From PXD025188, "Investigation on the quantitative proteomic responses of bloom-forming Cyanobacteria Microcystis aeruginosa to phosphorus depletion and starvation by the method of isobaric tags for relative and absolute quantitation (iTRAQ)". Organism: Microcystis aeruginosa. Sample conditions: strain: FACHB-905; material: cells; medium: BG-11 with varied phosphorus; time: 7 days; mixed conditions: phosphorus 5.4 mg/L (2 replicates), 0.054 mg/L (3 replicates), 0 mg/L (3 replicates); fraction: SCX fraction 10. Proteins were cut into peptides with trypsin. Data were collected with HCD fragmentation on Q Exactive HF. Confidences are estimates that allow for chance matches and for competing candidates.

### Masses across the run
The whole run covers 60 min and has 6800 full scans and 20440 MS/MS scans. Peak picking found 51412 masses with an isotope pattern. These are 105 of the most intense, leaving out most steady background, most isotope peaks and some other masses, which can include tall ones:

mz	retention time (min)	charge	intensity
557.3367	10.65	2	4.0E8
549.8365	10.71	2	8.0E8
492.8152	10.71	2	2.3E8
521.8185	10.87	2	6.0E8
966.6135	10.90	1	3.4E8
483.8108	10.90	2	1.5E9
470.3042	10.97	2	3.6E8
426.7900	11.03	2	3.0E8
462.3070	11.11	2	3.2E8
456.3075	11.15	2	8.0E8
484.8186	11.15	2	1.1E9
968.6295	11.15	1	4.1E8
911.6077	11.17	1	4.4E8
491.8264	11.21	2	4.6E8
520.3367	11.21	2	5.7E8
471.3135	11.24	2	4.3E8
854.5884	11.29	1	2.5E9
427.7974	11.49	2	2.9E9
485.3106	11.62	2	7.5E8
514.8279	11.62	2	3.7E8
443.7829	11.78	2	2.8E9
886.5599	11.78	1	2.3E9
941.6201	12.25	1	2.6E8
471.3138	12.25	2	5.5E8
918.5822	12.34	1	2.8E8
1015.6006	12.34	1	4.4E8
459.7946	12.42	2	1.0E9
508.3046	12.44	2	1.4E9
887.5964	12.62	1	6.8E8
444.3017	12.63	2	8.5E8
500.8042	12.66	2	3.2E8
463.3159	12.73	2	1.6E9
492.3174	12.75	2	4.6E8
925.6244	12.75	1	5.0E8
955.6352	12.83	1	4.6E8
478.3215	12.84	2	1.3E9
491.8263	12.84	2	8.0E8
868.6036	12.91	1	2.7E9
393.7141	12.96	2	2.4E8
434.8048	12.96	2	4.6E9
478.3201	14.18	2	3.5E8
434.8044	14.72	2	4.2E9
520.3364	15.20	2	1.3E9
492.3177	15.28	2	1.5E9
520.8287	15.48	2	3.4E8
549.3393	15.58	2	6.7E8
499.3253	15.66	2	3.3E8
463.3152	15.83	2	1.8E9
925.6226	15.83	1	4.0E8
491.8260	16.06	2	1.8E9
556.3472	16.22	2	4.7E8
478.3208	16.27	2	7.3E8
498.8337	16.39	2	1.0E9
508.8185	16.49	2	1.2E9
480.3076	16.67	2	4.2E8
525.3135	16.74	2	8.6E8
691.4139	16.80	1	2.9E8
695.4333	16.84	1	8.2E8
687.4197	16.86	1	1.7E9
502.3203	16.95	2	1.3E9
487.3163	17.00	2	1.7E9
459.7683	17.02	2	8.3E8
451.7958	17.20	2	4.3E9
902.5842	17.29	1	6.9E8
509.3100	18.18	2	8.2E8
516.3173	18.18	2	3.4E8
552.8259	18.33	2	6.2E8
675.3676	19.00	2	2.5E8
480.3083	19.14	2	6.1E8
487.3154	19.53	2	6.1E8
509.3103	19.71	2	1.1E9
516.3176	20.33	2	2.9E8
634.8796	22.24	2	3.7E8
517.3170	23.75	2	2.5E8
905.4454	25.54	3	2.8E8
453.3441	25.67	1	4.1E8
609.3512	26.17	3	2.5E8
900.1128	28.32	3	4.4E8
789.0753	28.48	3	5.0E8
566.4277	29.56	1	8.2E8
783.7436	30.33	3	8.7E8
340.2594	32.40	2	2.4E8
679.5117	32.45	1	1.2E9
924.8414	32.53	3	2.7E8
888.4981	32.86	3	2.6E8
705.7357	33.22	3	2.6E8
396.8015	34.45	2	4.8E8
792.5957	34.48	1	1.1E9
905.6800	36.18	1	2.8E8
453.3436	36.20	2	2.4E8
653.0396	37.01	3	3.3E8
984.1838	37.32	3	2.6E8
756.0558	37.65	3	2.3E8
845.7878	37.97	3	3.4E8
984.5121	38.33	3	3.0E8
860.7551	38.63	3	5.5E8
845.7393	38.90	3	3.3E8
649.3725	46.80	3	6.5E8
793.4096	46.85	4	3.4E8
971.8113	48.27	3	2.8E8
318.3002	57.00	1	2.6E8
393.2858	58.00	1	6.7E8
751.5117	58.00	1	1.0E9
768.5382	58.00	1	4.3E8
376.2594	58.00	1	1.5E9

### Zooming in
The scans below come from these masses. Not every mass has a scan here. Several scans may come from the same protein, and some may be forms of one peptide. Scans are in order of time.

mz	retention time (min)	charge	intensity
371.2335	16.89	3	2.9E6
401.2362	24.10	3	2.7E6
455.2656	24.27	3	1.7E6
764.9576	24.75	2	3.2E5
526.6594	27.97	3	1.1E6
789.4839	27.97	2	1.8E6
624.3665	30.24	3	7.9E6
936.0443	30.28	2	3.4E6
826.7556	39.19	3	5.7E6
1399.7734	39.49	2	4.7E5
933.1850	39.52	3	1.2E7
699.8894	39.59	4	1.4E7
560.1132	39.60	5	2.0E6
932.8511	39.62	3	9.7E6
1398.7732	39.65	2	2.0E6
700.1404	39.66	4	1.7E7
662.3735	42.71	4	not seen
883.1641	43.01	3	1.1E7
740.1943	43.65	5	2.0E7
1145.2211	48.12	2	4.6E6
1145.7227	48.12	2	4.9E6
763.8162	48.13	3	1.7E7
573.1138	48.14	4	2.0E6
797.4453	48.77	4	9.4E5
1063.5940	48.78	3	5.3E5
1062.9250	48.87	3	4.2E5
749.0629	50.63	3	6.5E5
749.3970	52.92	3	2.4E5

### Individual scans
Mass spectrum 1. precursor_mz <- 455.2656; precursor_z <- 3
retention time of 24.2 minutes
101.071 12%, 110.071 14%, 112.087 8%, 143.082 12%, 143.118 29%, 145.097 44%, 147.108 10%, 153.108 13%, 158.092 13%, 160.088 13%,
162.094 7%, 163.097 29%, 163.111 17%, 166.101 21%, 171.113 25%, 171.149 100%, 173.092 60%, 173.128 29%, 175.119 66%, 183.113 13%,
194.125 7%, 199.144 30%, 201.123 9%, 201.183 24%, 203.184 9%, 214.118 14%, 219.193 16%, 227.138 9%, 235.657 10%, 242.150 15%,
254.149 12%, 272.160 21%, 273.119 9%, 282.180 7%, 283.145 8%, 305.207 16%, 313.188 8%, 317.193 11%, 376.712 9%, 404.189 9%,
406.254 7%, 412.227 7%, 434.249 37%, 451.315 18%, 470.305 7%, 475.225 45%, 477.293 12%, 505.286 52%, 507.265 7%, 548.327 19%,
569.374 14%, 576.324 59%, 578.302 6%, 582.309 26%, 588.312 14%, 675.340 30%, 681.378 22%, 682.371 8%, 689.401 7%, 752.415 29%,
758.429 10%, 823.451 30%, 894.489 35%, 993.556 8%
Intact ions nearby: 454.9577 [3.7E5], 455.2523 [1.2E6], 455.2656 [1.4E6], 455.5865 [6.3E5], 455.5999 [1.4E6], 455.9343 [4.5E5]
Match: VVTAVAAAVQHAAR
How sure: 99%
Alternatives: none
From: Malic enzyme (MAE_07860, B0JQE9)
Labelled peaks: 171.149 a2, 175.119 y1, 894.489 y9, 823.451 y8, 199.144 b2, 752.415 y7, 582.309 y5, 681.378 y6, 272.160 internal VTA, 242.150 internal AVA, 110.071 Imm-H, 214.118 internal AAA, 158.092 y1-NH3, 254.149 internal VTA-H2O, 101.071 Imm-Q, 317.193 y3, 376.712 y7^2, 313.188 internal AVAA, 283.145 y5-NH3^2, 993.556 y10, 112.087 Imm-R-NH3, 412.227 y8^2, 282.180 b3-H2O

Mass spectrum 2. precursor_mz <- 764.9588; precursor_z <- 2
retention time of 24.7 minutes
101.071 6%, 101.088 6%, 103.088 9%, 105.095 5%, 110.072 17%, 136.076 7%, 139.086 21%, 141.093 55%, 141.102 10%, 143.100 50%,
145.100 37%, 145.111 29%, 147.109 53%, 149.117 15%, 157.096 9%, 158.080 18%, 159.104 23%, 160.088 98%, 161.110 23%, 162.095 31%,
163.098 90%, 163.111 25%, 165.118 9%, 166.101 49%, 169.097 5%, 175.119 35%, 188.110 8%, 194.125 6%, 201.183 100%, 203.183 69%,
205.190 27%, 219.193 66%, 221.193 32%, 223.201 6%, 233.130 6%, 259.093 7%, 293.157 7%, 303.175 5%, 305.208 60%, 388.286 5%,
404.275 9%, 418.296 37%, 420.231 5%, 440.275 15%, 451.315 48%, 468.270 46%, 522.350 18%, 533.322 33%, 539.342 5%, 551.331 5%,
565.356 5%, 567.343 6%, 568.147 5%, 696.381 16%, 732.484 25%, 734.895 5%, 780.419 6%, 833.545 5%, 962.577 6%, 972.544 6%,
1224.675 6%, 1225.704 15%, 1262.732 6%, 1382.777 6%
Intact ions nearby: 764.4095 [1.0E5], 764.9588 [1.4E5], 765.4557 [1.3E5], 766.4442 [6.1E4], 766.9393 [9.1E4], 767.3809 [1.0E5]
Match: [iTRAQ8plex]-YVETPIAK[iTRAQ8plex]
How sure: 90%
Alternatives: none
From: Chaperone protein ClpB (clpB1, B0JKF2)
Labelled peaks: 305.208 whole tag, 451.315 y1, 468.270 b1, 732.484 y4, 522.350 y2, 696.381 b3, 440.275 a1, 136.076 Imm-Y, 567.343 b2, 962.577 y6, 833.545 y5, 539.342 a2

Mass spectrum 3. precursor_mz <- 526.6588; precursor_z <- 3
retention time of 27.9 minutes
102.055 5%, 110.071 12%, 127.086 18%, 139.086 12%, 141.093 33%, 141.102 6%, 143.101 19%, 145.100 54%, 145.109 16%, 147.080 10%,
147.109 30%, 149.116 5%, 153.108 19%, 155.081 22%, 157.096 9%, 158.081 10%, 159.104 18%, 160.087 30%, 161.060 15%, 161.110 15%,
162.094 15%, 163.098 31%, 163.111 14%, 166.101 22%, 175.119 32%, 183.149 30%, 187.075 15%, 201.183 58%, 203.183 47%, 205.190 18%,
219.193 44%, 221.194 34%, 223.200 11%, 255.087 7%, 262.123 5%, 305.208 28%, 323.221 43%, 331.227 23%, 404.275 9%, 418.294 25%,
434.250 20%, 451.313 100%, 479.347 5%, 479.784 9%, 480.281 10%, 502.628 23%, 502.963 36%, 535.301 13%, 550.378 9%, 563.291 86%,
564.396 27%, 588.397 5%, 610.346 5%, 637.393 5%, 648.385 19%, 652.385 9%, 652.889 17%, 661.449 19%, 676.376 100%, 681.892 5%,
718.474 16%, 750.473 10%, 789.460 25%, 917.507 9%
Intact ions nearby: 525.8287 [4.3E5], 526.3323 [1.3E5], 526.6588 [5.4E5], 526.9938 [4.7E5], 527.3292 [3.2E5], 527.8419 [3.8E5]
Match: [iTRAQ8plex]-EEIIAGPLK[iTRAQ8plex]
How sure: 99%
Alternatives: none
From: Bicarbonate transport system substrate-binding protein (MAE_19990, B0JXJ4)
Labelled peaks: 451.313 y1, 676.376 b3, 563.291 b2, 305.208 whole tag, 564.396 y2, 789.460 b4, 331.227 y3^2, 434.250 b1, 648.385 a3, 661.449 y3, 718.474 y4, 535.301 a2, 917.507 b6, 102.055 Imm-E

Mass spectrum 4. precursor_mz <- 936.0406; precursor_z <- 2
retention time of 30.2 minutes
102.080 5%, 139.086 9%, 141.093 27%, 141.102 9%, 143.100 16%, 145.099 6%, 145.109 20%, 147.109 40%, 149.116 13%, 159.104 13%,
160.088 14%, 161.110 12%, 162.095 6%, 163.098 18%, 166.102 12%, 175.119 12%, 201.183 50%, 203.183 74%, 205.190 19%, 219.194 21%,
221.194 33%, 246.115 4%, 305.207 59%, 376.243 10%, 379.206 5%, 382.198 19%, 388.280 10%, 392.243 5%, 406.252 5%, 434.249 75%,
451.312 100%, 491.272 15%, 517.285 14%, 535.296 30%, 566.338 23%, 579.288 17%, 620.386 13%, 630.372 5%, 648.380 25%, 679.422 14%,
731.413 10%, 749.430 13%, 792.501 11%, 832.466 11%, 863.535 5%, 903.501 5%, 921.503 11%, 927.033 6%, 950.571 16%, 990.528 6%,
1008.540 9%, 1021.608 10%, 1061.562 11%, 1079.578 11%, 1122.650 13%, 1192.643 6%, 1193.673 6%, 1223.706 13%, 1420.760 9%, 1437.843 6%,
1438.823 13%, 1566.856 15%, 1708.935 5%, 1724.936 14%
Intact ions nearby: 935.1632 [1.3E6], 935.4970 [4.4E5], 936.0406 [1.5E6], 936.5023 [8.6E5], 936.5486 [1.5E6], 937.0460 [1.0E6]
Match: [iTRAQ8plex]-ETLTTASALIDK[iTRAQ8plex]
How sure: 90%
Alternatives: none
From: Bicarbonate transport system substrate-binding protein (MAE_19990, B0JXJ4)
Labelled peaks: 451.312 y1, 434.249 b1, 305.207 whole tag, 535.296 b2, 648.380 b3, 566.338 y2, 950.571 y6, 517.285 b2-H2O, 679.422 y3, 749.430 b4, 1122.650 y8, 620.386 a3, 1223.706 y9, 792.501 y4, 921.503 b6, 1079.578 b8, 1061.562 b8-H2O, 832.466 b5-H2O, 731.413 b4-H2O, 1021.608 y7, 1008.540 b7, 1420.760 b11, 1437.843 y11, 1192.643 b9, 990.528 b7-H2O, 927.033 p-H2O^2, 406.252 a1, 630.372 b3-H2O, 903.501 b6-H2O, 863.535 y5

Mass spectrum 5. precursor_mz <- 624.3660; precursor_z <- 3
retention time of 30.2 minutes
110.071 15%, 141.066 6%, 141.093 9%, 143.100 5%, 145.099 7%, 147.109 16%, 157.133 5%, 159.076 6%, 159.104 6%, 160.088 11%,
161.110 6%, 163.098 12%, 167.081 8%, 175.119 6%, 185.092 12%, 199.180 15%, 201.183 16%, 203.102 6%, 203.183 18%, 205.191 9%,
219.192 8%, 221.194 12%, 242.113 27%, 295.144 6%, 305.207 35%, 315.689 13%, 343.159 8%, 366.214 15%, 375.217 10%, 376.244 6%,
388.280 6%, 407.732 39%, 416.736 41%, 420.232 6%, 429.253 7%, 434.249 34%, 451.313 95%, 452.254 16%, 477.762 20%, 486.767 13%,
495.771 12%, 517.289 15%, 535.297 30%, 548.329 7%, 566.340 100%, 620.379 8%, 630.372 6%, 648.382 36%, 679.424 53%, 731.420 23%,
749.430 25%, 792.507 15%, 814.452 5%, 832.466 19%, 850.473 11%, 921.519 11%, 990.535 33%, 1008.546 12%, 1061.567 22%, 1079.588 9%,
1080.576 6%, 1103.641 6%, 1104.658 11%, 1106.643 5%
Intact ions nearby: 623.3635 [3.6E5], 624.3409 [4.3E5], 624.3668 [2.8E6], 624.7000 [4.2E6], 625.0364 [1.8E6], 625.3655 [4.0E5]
The same neutral mass as scan 4, in a different charge state and at about the same time. The peaks in common include scan 4's b4, b6, b7, b8, y1, y2, y3 and y4.
Match: [iTRAQ8plex]-ETLTTASALIDK[iTRAQ8plex]
How sure: 99%
Alternatives: none
From: Bicarbonate transport system substrate-binding protein (MAE_19990, B0JXJ4)
Labelled peaks: 566.340 y2, 451.313 y1, 679.424 y3, 648.382 b3, 305.207 whole tag, 434.249 b1, 990.535 b7-H2O, 535.297 b2, 749.430 b4, 731.420 b4-H2O, 1061.567 b8-H2O, 832.466 b5-H2O, 792.507 y4, 517.289 b2-H2O, 1008.546 b7, 185.092 internal TT-H2O, 921.519 b6, 1104.658 y8-H2O, 850.473 b5, 1079.588 b8, 620.379 a3, 548.329 y2-H2O, 630.372 b3-H2O, 159.076 internal AS, 141.066 internal AS-H2O, 203.102 internal TT

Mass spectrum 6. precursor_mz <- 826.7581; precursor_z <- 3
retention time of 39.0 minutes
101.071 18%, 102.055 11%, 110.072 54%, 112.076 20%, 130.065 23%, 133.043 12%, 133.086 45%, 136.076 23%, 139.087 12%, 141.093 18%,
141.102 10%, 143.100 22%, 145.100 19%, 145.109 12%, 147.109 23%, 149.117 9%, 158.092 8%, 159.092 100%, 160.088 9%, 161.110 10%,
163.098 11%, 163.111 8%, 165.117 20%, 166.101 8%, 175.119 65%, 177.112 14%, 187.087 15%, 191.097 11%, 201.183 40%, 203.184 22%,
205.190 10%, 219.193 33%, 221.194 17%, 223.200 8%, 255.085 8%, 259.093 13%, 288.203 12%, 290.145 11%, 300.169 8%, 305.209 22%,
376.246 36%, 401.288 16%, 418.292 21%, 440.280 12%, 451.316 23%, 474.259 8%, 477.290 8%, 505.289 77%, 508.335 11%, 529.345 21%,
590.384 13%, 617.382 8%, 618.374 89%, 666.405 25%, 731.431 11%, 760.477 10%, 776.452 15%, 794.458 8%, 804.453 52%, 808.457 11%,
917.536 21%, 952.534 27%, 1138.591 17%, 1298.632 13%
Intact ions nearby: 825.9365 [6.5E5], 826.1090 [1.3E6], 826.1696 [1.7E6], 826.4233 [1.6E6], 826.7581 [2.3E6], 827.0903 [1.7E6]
Match: [iTRAQ8plex]-AEIWLFDC[Carbamidomethyl]GEGTQHQLLR as its M+1 isotope
How sure: 99%
Alternatives: none
From: Ribonuclease Z (rnz, B0JGG3)
Labelled peaks: 159.092 Imm-W, 618.374 b3, 505.289 b2, 175.119 y1, 110.072 Imm-H, 804.453 b4, 376.246 b1, 952.534 y8, 666.405 y5, 917.536 b5, 529.345 y4, 101.071 Imm-Q, 1138.591 y10, 401.288 y3, 1298.632 y11, 590.384 a3, 133.043 Imm-C(cam), 288.203 y2, 102.055 Imm-E, 477.290 a2, 300.169 internal IW, 158.092 y1-NH3, 794.458 y6

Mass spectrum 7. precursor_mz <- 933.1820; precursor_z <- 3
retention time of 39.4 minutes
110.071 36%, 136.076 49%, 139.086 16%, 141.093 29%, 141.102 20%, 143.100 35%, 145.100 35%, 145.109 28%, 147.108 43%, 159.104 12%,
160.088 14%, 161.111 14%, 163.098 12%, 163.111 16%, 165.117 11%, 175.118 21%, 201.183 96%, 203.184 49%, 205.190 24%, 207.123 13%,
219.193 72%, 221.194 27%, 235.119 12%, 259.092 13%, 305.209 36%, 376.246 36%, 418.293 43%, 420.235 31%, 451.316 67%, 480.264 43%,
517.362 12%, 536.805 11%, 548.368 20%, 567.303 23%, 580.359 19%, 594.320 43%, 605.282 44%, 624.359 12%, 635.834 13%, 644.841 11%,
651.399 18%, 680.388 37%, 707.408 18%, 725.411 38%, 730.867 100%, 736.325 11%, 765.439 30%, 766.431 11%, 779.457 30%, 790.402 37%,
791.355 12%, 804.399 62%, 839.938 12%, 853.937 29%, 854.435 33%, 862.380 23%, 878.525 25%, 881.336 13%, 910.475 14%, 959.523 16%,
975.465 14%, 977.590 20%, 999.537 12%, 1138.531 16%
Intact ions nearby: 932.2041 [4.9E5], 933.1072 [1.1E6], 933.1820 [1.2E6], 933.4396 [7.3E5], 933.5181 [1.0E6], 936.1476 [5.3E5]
Match: [iTRAQ8plex]-ATFTPHLDTGDFVIVINAEK[iTRAQ8plex] as its M+1 isotope
How sure: 99%
Alternatives: none
From: Large ribosomal subunit protein uL13 (rplM, B0JY35)
Labelled peaks: 730.867 b11^2, 451.316 y1, 804.399 b12^2, 480.264 b6^2, 594.320 b8^2, 725.411 b4, 110.071 Imm-H, 376.246 b1, 305.209 whole tag, 854.435 b13^2 iso1, 765.439 y4, 853.937 b13^2, 878.525 y5, 977.590 y6, 580.359 y2, 651.399 y3, 707.408 b4-H2O, 959.523 b6, 910.475 b14^2, 635.834 b9-H2O^2, 624.359 b3, 536.805 b7^2, 644.841 b9^2

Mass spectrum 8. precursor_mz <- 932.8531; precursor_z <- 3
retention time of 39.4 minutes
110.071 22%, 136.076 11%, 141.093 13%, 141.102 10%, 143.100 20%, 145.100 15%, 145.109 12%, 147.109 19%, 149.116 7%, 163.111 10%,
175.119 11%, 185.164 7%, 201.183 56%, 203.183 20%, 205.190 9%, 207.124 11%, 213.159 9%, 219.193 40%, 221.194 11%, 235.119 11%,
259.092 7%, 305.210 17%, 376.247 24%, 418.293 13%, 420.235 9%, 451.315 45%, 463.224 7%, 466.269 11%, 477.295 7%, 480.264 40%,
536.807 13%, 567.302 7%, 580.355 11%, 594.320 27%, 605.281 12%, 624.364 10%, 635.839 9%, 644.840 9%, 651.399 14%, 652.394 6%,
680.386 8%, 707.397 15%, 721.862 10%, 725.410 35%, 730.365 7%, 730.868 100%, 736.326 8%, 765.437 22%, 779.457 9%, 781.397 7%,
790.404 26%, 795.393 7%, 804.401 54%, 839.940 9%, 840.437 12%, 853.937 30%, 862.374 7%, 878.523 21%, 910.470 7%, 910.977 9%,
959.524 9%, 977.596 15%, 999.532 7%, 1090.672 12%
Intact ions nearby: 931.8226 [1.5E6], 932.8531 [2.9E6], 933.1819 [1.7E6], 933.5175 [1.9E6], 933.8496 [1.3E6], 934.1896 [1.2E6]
Match: [iTRAQ8plex]-ATFTPHLDTGDFVIVINAEK[iTRAQ8plex]
How sure: 99%
Alternatives: none
From: Large ribosomal subunit protein uL13 (rplM, B0JY35)
Labelled peaks: 730.868 b11^2, 804.401 b12^2, 451.315 y1, 480.264 b6^2, 725.410 b4, 853.937 b13^2, 594.320 b8^2, 376.247 b1, 765.437 y4, 110.071 Imm-H, 878.523 y5, 305.210 whole tag, 707.397 b4-H2O, 977.596 y6, 651.399 y3, 536.807 b7^2, 1090.672 y7, 207.124 internal PH-CO, 580.355 y2, 235.119 internal PH, 624.364 b3, 721.862 b11-H2O^2, 959.524 b6, 644.840 b9^2, 910.977 b14^2 iso1, 213.159 internal VI, 635.839 b9-H2O^2, 795.393 b12-H2O^2, 185.164 internal VI-CO, 477.295 b2, 910.470 b14^2

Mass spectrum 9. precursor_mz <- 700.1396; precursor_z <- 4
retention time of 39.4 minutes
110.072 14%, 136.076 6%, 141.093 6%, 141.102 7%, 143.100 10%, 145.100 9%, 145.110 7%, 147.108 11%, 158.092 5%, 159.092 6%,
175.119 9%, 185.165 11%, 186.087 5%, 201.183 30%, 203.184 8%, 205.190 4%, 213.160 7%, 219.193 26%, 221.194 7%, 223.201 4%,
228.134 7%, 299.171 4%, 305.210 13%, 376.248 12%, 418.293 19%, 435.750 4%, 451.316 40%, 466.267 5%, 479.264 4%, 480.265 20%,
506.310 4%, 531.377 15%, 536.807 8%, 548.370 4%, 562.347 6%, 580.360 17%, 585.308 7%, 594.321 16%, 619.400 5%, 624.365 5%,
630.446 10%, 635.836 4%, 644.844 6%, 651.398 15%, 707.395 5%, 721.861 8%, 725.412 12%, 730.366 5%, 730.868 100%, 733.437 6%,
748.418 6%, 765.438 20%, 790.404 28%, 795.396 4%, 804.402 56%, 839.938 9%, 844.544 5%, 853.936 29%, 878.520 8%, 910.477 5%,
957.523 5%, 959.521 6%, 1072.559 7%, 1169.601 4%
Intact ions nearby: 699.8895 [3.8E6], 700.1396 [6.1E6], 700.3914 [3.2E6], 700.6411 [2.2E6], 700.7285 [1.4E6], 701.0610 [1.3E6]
Match: [iTRAQ8plex]-ATFTPHLDTGDFVIVINAEK[iTRAQ8plex] as its M+1 isotope
How sure: 99%
Alternatives: none
From: Large ribosomal subunit protein uL13 (rplM, B0JY35)
Labelled peaks: 730.868 b11^2, 804.402 b12^2, 451.316 y1, 853.936 b13^2, 765.438 y4, 480.265 b6^2, 580.360 y2, 594.321 b8^2, 651.398 y3, 110.072 Imm-H, 305.210 whole tag, 725.412 b4, 376.248 b1, 185.165 internal VI-CO, 536.807 b7^2, 878.520 y5, 721.861 b11-H2O^2, 228.134 internal IN, 213.160 internal VI, 959.521 b6, 644.844 b9^2, 562.347 y2-H2O, 748.418 y4-NH3, 158.092 internal NA-CO, 707.395 b4-H2O, 186.087 internal NA, 910.477 b14^2, 624.365 b3, 795.396 b12-H2O^2, 635.836 b9-H2O^2, 299.171 internal INA

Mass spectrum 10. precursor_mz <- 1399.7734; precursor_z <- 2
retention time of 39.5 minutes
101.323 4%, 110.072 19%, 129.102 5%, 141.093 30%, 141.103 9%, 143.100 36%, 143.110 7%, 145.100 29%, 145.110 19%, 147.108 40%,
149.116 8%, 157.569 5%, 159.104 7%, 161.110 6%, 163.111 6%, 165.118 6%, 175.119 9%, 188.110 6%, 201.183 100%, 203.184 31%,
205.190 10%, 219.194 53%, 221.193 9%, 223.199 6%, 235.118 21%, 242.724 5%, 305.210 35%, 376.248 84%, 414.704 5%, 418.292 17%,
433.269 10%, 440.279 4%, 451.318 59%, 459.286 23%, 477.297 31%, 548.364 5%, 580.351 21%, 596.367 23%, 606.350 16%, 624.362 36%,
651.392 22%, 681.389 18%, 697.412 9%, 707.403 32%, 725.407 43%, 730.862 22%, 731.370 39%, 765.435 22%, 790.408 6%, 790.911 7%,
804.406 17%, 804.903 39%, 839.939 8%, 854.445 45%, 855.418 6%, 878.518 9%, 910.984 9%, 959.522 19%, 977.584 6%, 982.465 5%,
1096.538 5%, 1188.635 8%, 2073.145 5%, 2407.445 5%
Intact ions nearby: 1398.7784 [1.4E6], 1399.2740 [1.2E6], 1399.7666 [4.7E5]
Match: [iTRAQ8plex]-ATFTPHLDTGDFVIVINAEK[iTRAQ8plex] as its M+2 isotope
How sure: 99%
Alternatives: none
From: Large ribosomal subunit protein uL13 (rplM, B0JY35)
Labelled peaks: 376.248 b1, 451.318 y1, 854.445 y13-NH3^2, 725.407 b4, 804.903 b12^2 iso1, 731.370 b11^2 iso1, 624.362 b3, 305.210 whole tag, 707.403 b4-H2O, 477.297 b2, 596.367 a3, 459.286 b2-H2O, 730.862 b11^2, 765.435 y4, 651.392 y3, 235.118 internal PH, 580.351 y2, 959.522 b6, 110.072 Imm-H, 804.406 b12^2, 606.350 b3-H2O, 878.518 y5, 910.984 y14-NH3^2, 697.412 a4, 977.584 y6

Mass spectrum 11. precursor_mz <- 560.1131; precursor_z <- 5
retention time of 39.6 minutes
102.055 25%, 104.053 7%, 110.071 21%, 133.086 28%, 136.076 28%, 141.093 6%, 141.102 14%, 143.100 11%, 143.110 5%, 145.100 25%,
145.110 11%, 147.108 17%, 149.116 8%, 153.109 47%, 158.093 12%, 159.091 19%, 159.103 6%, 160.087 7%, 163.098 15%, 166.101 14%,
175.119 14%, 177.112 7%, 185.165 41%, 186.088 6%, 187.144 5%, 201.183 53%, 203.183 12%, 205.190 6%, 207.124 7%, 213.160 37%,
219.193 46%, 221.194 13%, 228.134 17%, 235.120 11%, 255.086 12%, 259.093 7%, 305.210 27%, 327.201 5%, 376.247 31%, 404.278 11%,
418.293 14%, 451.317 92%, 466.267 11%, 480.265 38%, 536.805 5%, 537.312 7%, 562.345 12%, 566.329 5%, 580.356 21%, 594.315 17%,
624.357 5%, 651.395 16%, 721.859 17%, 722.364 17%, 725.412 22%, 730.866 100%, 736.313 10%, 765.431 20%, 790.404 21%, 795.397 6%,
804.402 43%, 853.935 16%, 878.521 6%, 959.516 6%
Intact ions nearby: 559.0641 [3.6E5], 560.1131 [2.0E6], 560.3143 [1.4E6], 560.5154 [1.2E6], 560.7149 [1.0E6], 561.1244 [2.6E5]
Same neutral mass as scan 8, in a different charge state and at about the same time. Shared peaks include that scan's b11^2, b12^2, b13^2, y1, y2, y3, y4 and y5.
Match: [iTRAQ8plex]-ATFTPHLDTGDFVIVINAEK[iTRAQ8plex]
How sure: 99%
Alternatives: none
From: Large ribosomal subunit protein uL13 (rplM, B0JY35)
Labelled peaks: 730.866 b11^2, 451.317 y1, 804.402 b12^2, 185.165 internal VI-CO, 480.265 b6^2, 213.160 internal VI, 376.247 b1, 305.210 whole tag, 102.055 Imm-E, 725.412 b4, 580.356 y2, 110.071 Imm-H, 765.431 y4, 594.315 b8^2, 228.134 internal IN, 721.859 b11-H2O^2, 722.364 b11-H2O^2 iso1, 651.395 y3, 853.935 b13^2, 562.345 y2-H2O, 158.093 internal NA-CO, 235.120 internal PH, 537.312 b7^2 iso1, 207.124 internal PH-CO, 878.521 y5, 959.516 b6, 186.088 internal NA, 795.397 b12-H2O^2, 536.805 b7^2, 327.201 internal VIN, 624.357 b3

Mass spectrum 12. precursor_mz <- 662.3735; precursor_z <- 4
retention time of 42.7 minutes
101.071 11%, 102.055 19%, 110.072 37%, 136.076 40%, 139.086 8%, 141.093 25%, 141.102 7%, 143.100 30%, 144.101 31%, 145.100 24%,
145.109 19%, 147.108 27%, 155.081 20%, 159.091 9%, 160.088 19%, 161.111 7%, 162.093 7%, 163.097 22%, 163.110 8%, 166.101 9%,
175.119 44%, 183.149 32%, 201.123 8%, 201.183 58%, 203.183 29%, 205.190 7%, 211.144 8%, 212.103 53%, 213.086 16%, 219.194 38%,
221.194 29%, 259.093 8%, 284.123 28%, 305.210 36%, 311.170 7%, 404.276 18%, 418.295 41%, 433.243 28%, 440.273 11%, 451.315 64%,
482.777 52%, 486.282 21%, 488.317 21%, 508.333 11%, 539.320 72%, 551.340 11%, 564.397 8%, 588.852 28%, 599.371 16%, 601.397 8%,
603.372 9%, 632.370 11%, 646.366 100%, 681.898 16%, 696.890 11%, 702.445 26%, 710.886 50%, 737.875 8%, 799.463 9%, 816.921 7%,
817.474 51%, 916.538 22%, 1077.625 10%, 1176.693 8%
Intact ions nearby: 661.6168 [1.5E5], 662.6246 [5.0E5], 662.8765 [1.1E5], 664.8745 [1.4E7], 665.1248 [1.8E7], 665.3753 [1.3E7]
Match: [iTRAQ8plex]-RFQEVLVDEPNVVDTISILR
How sure: 99%
Alternatives: none
From: Chaperone protein ClpB (clpB1, B0JKF2)
Labelled peaks: 646.366 b8^2, 539.320 b6^2, 482.777 b5^2, 817.474 y7, 710.886 b9^2, 175.119 y1, 305.210 whole tag, 433.243 b4^2, 588.852 b7^2, 702.445 y6, 916.538 y8, 488.317 y4, 102.055 Imm-E, 101.071 Imm-Q, 1077.625 b6, 799.463 y7-H2O, 601.397 y5, 1176.693 b7, 311.170 internal PNV

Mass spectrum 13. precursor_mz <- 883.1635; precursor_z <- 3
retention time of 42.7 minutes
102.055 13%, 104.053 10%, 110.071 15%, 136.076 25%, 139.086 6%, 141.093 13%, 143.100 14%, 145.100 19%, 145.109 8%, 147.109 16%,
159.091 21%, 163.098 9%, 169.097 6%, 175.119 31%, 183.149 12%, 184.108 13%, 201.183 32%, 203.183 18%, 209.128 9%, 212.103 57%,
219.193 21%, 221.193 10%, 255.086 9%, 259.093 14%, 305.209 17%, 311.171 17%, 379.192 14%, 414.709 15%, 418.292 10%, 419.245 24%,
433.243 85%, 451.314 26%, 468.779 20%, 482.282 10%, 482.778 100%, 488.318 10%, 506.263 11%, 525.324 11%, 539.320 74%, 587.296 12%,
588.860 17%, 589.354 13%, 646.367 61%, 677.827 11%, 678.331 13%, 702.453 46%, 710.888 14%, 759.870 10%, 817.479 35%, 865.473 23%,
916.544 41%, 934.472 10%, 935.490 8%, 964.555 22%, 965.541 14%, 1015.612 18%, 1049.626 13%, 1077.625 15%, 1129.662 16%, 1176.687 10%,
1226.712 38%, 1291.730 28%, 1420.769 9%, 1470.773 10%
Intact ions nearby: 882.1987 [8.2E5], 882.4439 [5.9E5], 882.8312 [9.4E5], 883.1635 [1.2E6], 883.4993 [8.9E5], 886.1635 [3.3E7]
Match: [iTRAQ8plex]-RFQEVLVDEPNVVDTISILR as its M+1 isotope
How sure: 99%
Alternatives: none
From: Chaperone protein ClpB (clpB1, B0JKF2)
Labelled peaks: 482.778 b5^2, 433.243 b4^2, 539.320 b6^2, 646.367 b8^2, 212.103 internal PN, 702.453 y6, 916.544 y8, 1226.712 y11, 817.479 y7, 175.119 y1, 1291.730 b8, 865.473 b4, 964.555 b5, 1015.612 y9, 588.860 b7^2, 311.171 internal PNV, 1129.662 y10, 1077.625 b6, 710.888 b9^2, 102.055 Imm-E, 184.108 internal PN-CO, 1470.773 y13, 1176.687 b7, 488.318 y4, 1420.769 b9

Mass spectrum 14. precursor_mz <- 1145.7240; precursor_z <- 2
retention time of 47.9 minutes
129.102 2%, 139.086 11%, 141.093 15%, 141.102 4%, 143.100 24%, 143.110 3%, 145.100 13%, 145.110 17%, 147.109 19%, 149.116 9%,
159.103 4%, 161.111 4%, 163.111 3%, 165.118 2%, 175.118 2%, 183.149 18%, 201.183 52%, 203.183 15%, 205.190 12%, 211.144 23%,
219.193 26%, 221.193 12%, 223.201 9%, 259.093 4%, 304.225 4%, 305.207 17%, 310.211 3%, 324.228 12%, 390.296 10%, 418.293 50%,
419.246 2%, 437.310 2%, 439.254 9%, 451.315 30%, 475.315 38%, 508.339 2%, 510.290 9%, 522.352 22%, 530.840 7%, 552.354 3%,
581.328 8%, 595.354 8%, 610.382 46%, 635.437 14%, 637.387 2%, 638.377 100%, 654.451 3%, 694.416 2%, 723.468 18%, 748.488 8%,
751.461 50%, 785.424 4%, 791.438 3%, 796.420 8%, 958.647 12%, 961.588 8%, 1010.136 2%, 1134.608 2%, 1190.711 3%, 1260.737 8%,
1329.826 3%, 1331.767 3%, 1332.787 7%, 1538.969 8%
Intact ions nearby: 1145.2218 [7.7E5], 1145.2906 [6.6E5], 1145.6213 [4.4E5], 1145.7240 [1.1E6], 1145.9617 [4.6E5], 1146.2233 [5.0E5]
Match: [iTRAQ8plex]-LGYIPIVEAAPLIIAK[iTRAQ8plex] as its M+1 isotope
How sure: 99%
Alternatives: none
From: Bicarbonate transport system substrate-binding protein (MAE_19990, B0JXJ4)
Labelled peaks: 638.377 b3, 418.293 b1, 751.461 b4, 610.382 a3, 475.315 b2, 451.315 y1, 211.144 internal IP, 522.352 y2, 723.468 a4, 183.149 internal IP-CO, 305.207 whole tag, 635.437 y3, 958.647 y6, 324.228 internal IPI, 390.296 a1, 510.290 internal PIVEA, 439.254 internal PIVE, 1538.969 y12, 581.328 internal PIVEAA, 1260.737 b9, 961.588 b6, 1331.767 b10, 310.211 internal PIV, 437.310 internal PLII

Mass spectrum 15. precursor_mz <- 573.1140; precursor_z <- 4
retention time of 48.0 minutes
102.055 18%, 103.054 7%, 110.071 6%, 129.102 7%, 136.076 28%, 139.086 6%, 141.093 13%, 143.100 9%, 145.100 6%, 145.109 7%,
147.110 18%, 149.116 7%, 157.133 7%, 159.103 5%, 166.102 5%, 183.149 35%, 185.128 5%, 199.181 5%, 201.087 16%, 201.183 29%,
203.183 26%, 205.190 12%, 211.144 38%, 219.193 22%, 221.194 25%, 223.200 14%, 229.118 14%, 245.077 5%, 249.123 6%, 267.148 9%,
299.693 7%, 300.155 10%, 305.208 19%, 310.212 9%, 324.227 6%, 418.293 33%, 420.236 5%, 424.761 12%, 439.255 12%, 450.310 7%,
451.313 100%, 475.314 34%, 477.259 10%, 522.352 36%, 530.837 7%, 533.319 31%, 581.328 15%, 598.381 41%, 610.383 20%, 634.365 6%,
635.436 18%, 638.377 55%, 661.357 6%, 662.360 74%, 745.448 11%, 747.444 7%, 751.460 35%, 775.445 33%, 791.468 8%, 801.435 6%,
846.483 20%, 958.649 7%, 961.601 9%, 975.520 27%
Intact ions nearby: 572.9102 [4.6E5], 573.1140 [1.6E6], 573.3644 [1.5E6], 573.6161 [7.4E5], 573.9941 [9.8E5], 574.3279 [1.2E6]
Match: [iTRAQ8plex]-LGYIPIVEAAPLIIAK[iTRAQ8plex]
How sure: 99%
Alternatives: none
From: Bicarbonate transport system substrate-binding protein (MAE_19990, B0JXJ4)
Labelled peaks: 451.313 y1, 638.377 b3, 522.352 y2, 751.460 b4, 475.314 b2, 418.293 b1, 136.076 Imm-Y, 610.383 a3, 305.208 whole tag, 102.055 Imm-E, 635.436 y3, 581.328 internal PIVEAA, 439.255 internal PIVE, 300.155 internal VEA, 961.601 b6, 310.212 internal PIV, 958.649 y6, 324.227 internal IPI

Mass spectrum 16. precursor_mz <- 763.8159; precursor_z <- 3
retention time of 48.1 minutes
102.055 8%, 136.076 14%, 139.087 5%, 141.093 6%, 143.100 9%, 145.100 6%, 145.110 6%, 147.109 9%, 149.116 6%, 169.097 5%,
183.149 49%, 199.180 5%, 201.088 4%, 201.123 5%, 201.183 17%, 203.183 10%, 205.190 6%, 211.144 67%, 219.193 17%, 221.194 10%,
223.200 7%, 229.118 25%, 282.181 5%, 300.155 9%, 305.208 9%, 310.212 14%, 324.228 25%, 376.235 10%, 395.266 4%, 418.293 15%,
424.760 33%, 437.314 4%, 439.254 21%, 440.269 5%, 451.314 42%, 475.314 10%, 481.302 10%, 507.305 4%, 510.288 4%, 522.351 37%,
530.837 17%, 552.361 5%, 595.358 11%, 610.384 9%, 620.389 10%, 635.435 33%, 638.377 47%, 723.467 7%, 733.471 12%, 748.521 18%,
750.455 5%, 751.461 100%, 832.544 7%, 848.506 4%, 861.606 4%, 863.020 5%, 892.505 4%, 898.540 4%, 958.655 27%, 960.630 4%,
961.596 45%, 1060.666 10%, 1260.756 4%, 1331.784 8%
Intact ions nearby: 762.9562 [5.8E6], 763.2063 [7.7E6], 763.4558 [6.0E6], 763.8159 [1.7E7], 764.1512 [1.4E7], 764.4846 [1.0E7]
The same neutral mass as scan 15, at another charge and at about the same time. Shared peaks include that scan's b2, b3, b4, b6, y1, y2, y3 and y6.
Match: [iTRAQ8plex]-LGYIPIVEAAPLIIAK[iTRAQ8plex]
How sure: 99%
Alternatives: none
From: Bicarbonate transport system substrate-binding protein (MAE_19990, B0JXJ4)
Labelled peaks: 751.461 b4, 211.144 internal IP, 183.149 internal IP-CO, 638.377 b3, 961.596 b6, 451.314 y1, 522.351 y2, 635.435 y3, 958.655 y6, 229.118 internal VE, 324.228 internal IPI, 439.254 internal PIVE, 748.521 y4, 418.293 b1, 310.212 internal PIV, 136.076 Imm-Y, 1060.666 b7, 475.314 b2, 610.384 a3, 300.155 internal VEA, 305.208 whole tag, 1331.784 b10, 102.055 Imm-E, 723.467 a4, 282.181 internal APL, 201.123 internal VE-CO, 169.097 internal AP, 201.088 internal EA, 861.606 y5, 1260.756 b9, 510.288 internal PIVEA, 848.506 b5

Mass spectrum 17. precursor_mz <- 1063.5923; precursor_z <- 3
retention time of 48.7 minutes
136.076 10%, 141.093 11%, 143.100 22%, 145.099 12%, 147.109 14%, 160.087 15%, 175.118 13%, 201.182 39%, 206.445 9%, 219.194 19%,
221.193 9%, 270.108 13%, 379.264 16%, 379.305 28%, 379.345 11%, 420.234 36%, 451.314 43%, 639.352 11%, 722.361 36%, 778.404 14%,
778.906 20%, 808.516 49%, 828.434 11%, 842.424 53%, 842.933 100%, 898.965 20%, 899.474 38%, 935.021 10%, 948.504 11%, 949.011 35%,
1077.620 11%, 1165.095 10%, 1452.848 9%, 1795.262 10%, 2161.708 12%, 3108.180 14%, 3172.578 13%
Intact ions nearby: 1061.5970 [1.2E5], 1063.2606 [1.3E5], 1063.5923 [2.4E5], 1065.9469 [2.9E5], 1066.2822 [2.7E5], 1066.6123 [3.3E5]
Match: [iTRAQ8plex]-DYYRPGEGSLLQLVLTPGDPFIK[iTRAQ8plex] as its M+2 isotope
How sure: 90%
Alternatives: none
From: 9,9'-di-cis-zeta-carotene desaturase (crtQ, B0JY94)
Labelled peaks: 842.933 b12^2 iso1, 842.424 b12^2, 808.516 y4, 451.314 y1, 420.234 b1, 949.011 b14^2 iso1, 898.965 b13^2, 778.906 b11^2 iso1, 778.404 b11^2, 270.108 internal PGD, 1077.620 y7, 948.504 b14^2, 136.076 Imm-Y

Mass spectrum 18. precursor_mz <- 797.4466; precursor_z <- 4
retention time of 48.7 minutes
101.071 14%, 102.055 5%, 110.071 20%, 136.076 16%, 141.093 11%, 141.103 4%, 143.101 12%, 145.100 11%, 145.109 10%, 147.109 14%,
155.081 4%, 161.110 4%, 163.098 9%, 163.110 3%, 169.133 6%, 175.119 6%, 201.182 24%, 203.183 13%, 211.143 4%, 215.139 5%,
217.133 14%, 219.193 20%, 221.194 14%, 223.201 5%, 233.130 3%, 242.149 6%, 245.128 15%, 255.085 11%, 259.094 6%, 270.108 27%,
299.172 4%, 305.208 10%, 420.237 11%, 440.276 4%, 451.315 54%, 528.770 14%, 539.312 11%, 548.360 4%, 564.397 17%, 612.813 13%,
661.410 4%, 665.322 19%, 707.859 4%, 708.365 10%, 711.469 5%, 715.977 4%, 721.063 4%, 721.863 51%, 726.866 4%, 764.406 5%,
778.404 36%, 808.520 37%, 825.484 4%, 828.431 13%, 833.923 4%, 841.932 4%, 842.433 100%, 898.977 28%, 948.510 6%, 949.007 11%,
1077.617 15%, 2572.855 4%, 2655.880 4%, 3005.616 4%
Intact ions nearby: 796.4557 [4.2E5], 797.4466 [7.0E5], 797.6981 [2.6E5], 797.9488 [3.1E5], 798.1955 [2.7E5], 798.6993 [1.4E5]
Match: [iTRAQ8plex]-DYYRPGEGSLLQLVLTPGDPFIK[iTRAQ8plex]
How sure: 99%
Alternatives: none
From: 9,9'-di-cis-zeta-carotene desaturase (crtQ, B0JY94)
Labelled peaks: 842.433 b12^2, 451.315 y1, 721.863 b10^2, 808.520 y4, 778.404 b11^2, 898.977 b13^2, 270.108 internal PGD, 665.322 b9^2, 564.397 y2, 136.076 Imm-Y, 1077.617 y7, 245.128 internal PF, 528.770 b6^2, 217.133 internal PF-CO, 101.071 Imm-Q, 420.237 b1, 949.007 b14^2 iso1, 539.312 y7^2, 948.510 b14^2, 242.149 internal LQ, 215.139 internal LT, 102.055 Imm-E, 711.469 y3, 155.081 internal PG, 833.923 b12-NH3^2

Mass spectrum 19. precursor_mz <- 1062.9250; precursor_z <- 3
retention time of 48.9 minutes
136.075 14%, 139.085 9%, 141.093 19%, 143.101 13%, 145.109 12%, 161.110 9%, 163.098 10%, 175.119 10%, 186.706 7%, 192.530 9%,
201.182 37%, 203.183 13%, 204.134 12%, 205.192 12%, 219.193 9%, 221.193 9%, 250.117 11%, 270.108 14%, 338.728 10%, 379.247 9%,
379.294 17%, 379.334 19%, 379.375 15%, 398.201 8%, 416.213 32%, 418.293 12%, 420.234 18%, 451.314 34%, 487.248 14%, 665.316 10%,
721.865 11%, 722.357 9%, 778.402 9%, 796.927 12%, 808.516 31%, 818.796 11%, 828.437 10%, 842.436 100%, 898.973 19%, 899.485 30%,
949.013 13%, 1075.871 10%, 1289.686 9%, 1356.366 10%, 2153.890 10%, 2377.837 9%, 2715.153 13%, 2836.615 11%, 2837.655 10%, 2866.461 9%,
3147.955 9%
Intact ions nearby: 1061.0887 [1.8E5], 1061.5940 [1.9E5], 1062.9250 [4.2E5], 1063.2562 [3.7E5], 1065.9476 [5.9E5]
The same neutral mass as scan 18, in a different charge state and at about the same time. Shared peaks include that scan's b1, b9^2, b10^2, b11^2, b12^2, b13^2, y1 and y4.
Match: [iTRAQ8plex]-DYYRPGEGSLLQLVLTPGDPFIK[iTRAQ8plex]
How sure: 90%
Alternatives: none
From: 9,9'-di-cis-zeta-carotene desaturase (crtQ, B0JY94)
Labelled peaks: 842.436 b12^2, 451.314 y1, 808.516 y4, 898.973 b13^2, 420.234 b1, 270.108 internal PGD, 136.075 Imm-Y, 721.865 b10^2, 665.316 b9^2, 778.402 b11^2

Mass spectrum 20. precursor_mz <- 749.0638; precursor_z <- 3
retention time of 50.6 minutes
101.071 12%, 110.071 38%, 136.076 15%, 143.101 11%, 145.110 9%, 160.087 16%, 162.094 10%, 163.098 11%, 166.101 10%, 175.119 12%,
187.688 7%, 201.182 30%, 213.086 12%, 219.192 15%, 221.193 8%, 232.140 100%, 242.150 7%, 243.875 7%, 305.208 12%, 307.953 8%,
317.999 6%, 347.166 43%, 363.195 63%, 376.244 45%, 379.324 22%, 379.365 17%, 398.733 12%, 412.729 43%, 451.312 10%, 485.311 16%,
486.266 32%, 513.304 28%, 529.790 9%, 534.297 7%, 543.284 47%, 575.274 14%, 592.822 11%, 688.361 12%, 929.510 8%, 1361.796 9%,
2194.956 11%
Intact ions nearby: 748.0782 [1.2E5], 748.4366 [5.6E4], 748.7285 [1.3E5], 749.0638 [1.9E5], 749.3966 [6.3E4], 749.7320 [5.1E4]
Match: [iTRAQ8plex]-AHPDVFNVMLQILDDGR as its M+1 isotope
How sure: 99%
Alternatives: none
From: Chaperone protein ClpB (clpB1, B0JKF2)
Labelled peaks: 232.140 y2, 363.195 b4^2, 543.284 b7^2, 376.244 b1, 412.729 b5^2, 347.166 y3, 110.071 Imm-H, 486.266 b6^2, 513.304 b2, 485.311 a2, 575.274 y5, 688.361 y6, 101.071 Imm-Q, 175.119 y1, 213.086 internal PD, 592.822 b8^2, 929.510 y8, 242.150 internal LQ

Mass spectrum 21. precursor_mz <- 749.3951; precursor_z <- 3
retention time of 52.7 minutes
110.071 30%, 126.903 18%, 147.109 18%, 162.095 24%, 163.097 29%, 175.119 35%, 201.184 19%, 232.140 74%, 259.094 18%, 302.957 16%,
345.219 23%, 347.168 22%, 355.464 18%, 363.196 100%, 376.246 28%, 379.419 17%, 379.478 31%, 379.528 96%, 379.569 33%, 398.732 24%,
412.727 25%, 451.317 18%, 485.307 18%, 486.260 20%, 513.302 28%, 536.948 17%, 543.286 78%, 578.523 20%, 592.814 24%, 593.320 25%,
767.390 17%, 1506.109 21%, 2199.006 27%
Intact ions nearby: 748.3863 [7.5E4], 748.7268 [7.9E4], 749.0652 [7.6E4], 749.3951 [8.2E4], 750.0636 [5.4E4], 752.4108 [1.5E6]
Match: [iTRAQ8plex]-AHPDVFNVMLQILDDGR as its M+2 isotope
How sure: 95%
Alternatives: none
From: Chaperone protein ClpB (clpB1, B0JKF2)
Labelled peaks: 363.196 b4^2, 543.286 b7^2, 232.140 y2, 175.119 y1, 110.071 Imm-H, 513.302 b2, 376.246 b1, 593.320 b8^2 iso1, 412.727 b5^2, 592.814 b8^2, 347.168 y3, 486.260 b6^2, 485.307 a2

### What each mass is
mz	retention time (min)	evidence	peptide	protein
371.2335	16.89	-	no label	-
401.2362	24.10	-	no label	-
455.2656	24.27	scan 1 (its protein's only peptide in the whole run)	VVTAVAAAVQHAAR	Malic enzyme (B0JQE9) (rests on one peptide)
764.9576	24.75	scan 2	[iTRAQ8plex]-YVETPIAK[iTRAQ8plex]	clpB1
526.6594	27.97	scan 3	[iTRAQ8plex]-EEIIAGPLK[iTRAQ8plex]	Bicarbonate transport system substrate-binding protein (B0JXJ4)
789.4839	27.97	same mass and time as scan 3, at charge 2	[iTRAQ8plex]-EEIIAGPLK[iTRAQ8plex]	Bicarbonate transport system substrate-binding protein (B0JXJ4)
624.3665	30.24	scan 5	[iTRAQ8plex]-ETLTTASALIDK[iTRAQ8plex]	Bicarbonate transport system substrate-binding protein (B0JXJ4)
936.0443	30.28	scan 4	[iTRAQ8plex]-ETLTTASALIDK[iTRAQ8plex]	Bicarbonate transport system substrate-binding protein (B0JXJ4)
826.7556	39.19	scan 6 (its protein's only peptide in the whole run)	[iTRAQ8plex]-AEIWLFDC[Carbamidomethyl]GEGTQHQLLR as its M+1 isotope	rnz (rests on one peptide)
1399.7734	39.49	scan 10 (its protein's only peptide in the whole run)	[iTRAQ8plex]-ATFTPHLDTGDFVIVINAEK[iTRAQ8plex] as its M+2 isotope	rplM (rests on one peptide)
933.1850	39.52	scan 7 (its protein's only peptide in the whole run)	[iTRAQ8plex]-ATFTPHLDTGDFVIVINAEK[iTRAQ8plex] as its M+1 isotope	rplM (rests on one peptide)
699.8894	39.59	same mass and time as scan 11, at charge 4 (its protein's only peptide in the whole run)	[iTRAQ8plex]-ATFTPHLDTGDFVIVINAEK[iTRAQ8plex]	rplM (rests on one peptide)
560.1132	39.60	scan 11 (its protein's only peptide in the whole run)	[iTRAQ8plex]-ATFTPHLDTGDFVIVINAEK[iTRAQ8plex]	rplM (rests on one peptide)
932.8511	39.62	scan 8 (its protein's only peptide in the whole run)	[iTRAQ8plex]-ATFTPHLDTGDFVIVINAEK[iTRAQ8plex]	rplM (rests on one peptide)
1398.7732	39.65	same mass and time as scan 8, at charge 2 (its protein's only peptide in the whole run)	[iTRAQ8plex]-ATFTPHLDTGDFVIVINAEK[iTRAQ8plex]	rplM (rests on one peptide)
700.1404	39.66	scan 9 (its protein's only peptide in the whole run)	[iTRAQ8plex]-ATFTPHLDTGDFVIVINAEK[iTRAQ8plex] as its M+1 isotope	rplM (rests on one peptide)
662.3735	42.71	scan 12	[iTRAQ8plex]-RFQEVLVDEPNVVDTISILR	clpB1
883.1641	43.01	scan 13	[iTRAQ8plex]-RFQEVLVDEPNVVDTISILR as its M+1 isotope	clpB1
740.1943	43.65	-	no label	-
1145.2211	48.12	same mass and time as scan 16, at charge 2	[iTRAQ8plex]-LGYIPIVEAAPLIIAK[iTRAQ8plex]	Bicarbonate transport system substrate-binding protein (B0JXJ4)
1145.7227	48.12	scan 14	[iTRAQ8plex]-LGYIPIVEAAPLIIAK[iTRAQ8plex] as its M+1 isotope	Bicarbonate transport system substrate-binding protein (B0JXJ4)
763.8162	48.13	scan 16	[iTRAQ8plex]-LGYIPIVEAAPLIIAK[iTRAQ8plex]	Bicarbonate transport system substrate-binding protein (B0JXJ4)
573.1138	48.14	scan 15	[iTRAQ8plex]-LGYIPIVEAAPLIIAK[iTRAQ8plex]	Bicarbonate transport system substrate-binding protein (B0JXJ4)
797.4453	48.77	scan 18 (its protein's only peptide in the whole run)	[iTRAQ8plex]-DYYRPGEGSLLQLVLTPGDPFIK[iTRAQ8plex]	crtQ (rests on one peptide)
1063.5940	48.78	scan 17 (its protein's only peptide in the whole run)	[iTRAQ8plex]-DYYRPGEGSLLQLVLTPGDPFIK[iTRAQ8plex] as its M+2 isotope	crtQ (rests on one peptide)
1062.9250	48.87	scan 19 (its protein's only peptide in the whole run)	[iTRAQ8plex]-DYYRPGEGSLLQLVLTPGDPFIK[iTRAQ8plex]	crtQ (rests on one peptide)
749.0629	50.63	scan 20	[iTRAQ8plex]-AHPDVFNVMLQILDDGR as its M+1 isotope	clpB1
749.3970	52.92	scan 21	[iTRAQ8plex]-AHPDVFNVMLQILDDGR as its M+2 isotope	clpB1

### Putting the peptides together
- Scans 2, 12, 13, 20 and 21: 3 peptides of Chaperone protein ClpB (clpB1, B0JKF2). These scans cover residues 334-353, 688-704 and 831-838 of its 872 residues.
- Scans 3, 4, 5, 14, 15 and 16: 3 peptides of Bicarbonate transport system substrate-binding protein (MAE_19990, B0JXJ4). These scans cover residues 65-80, 326-334 and 387-398 of its 452 residues.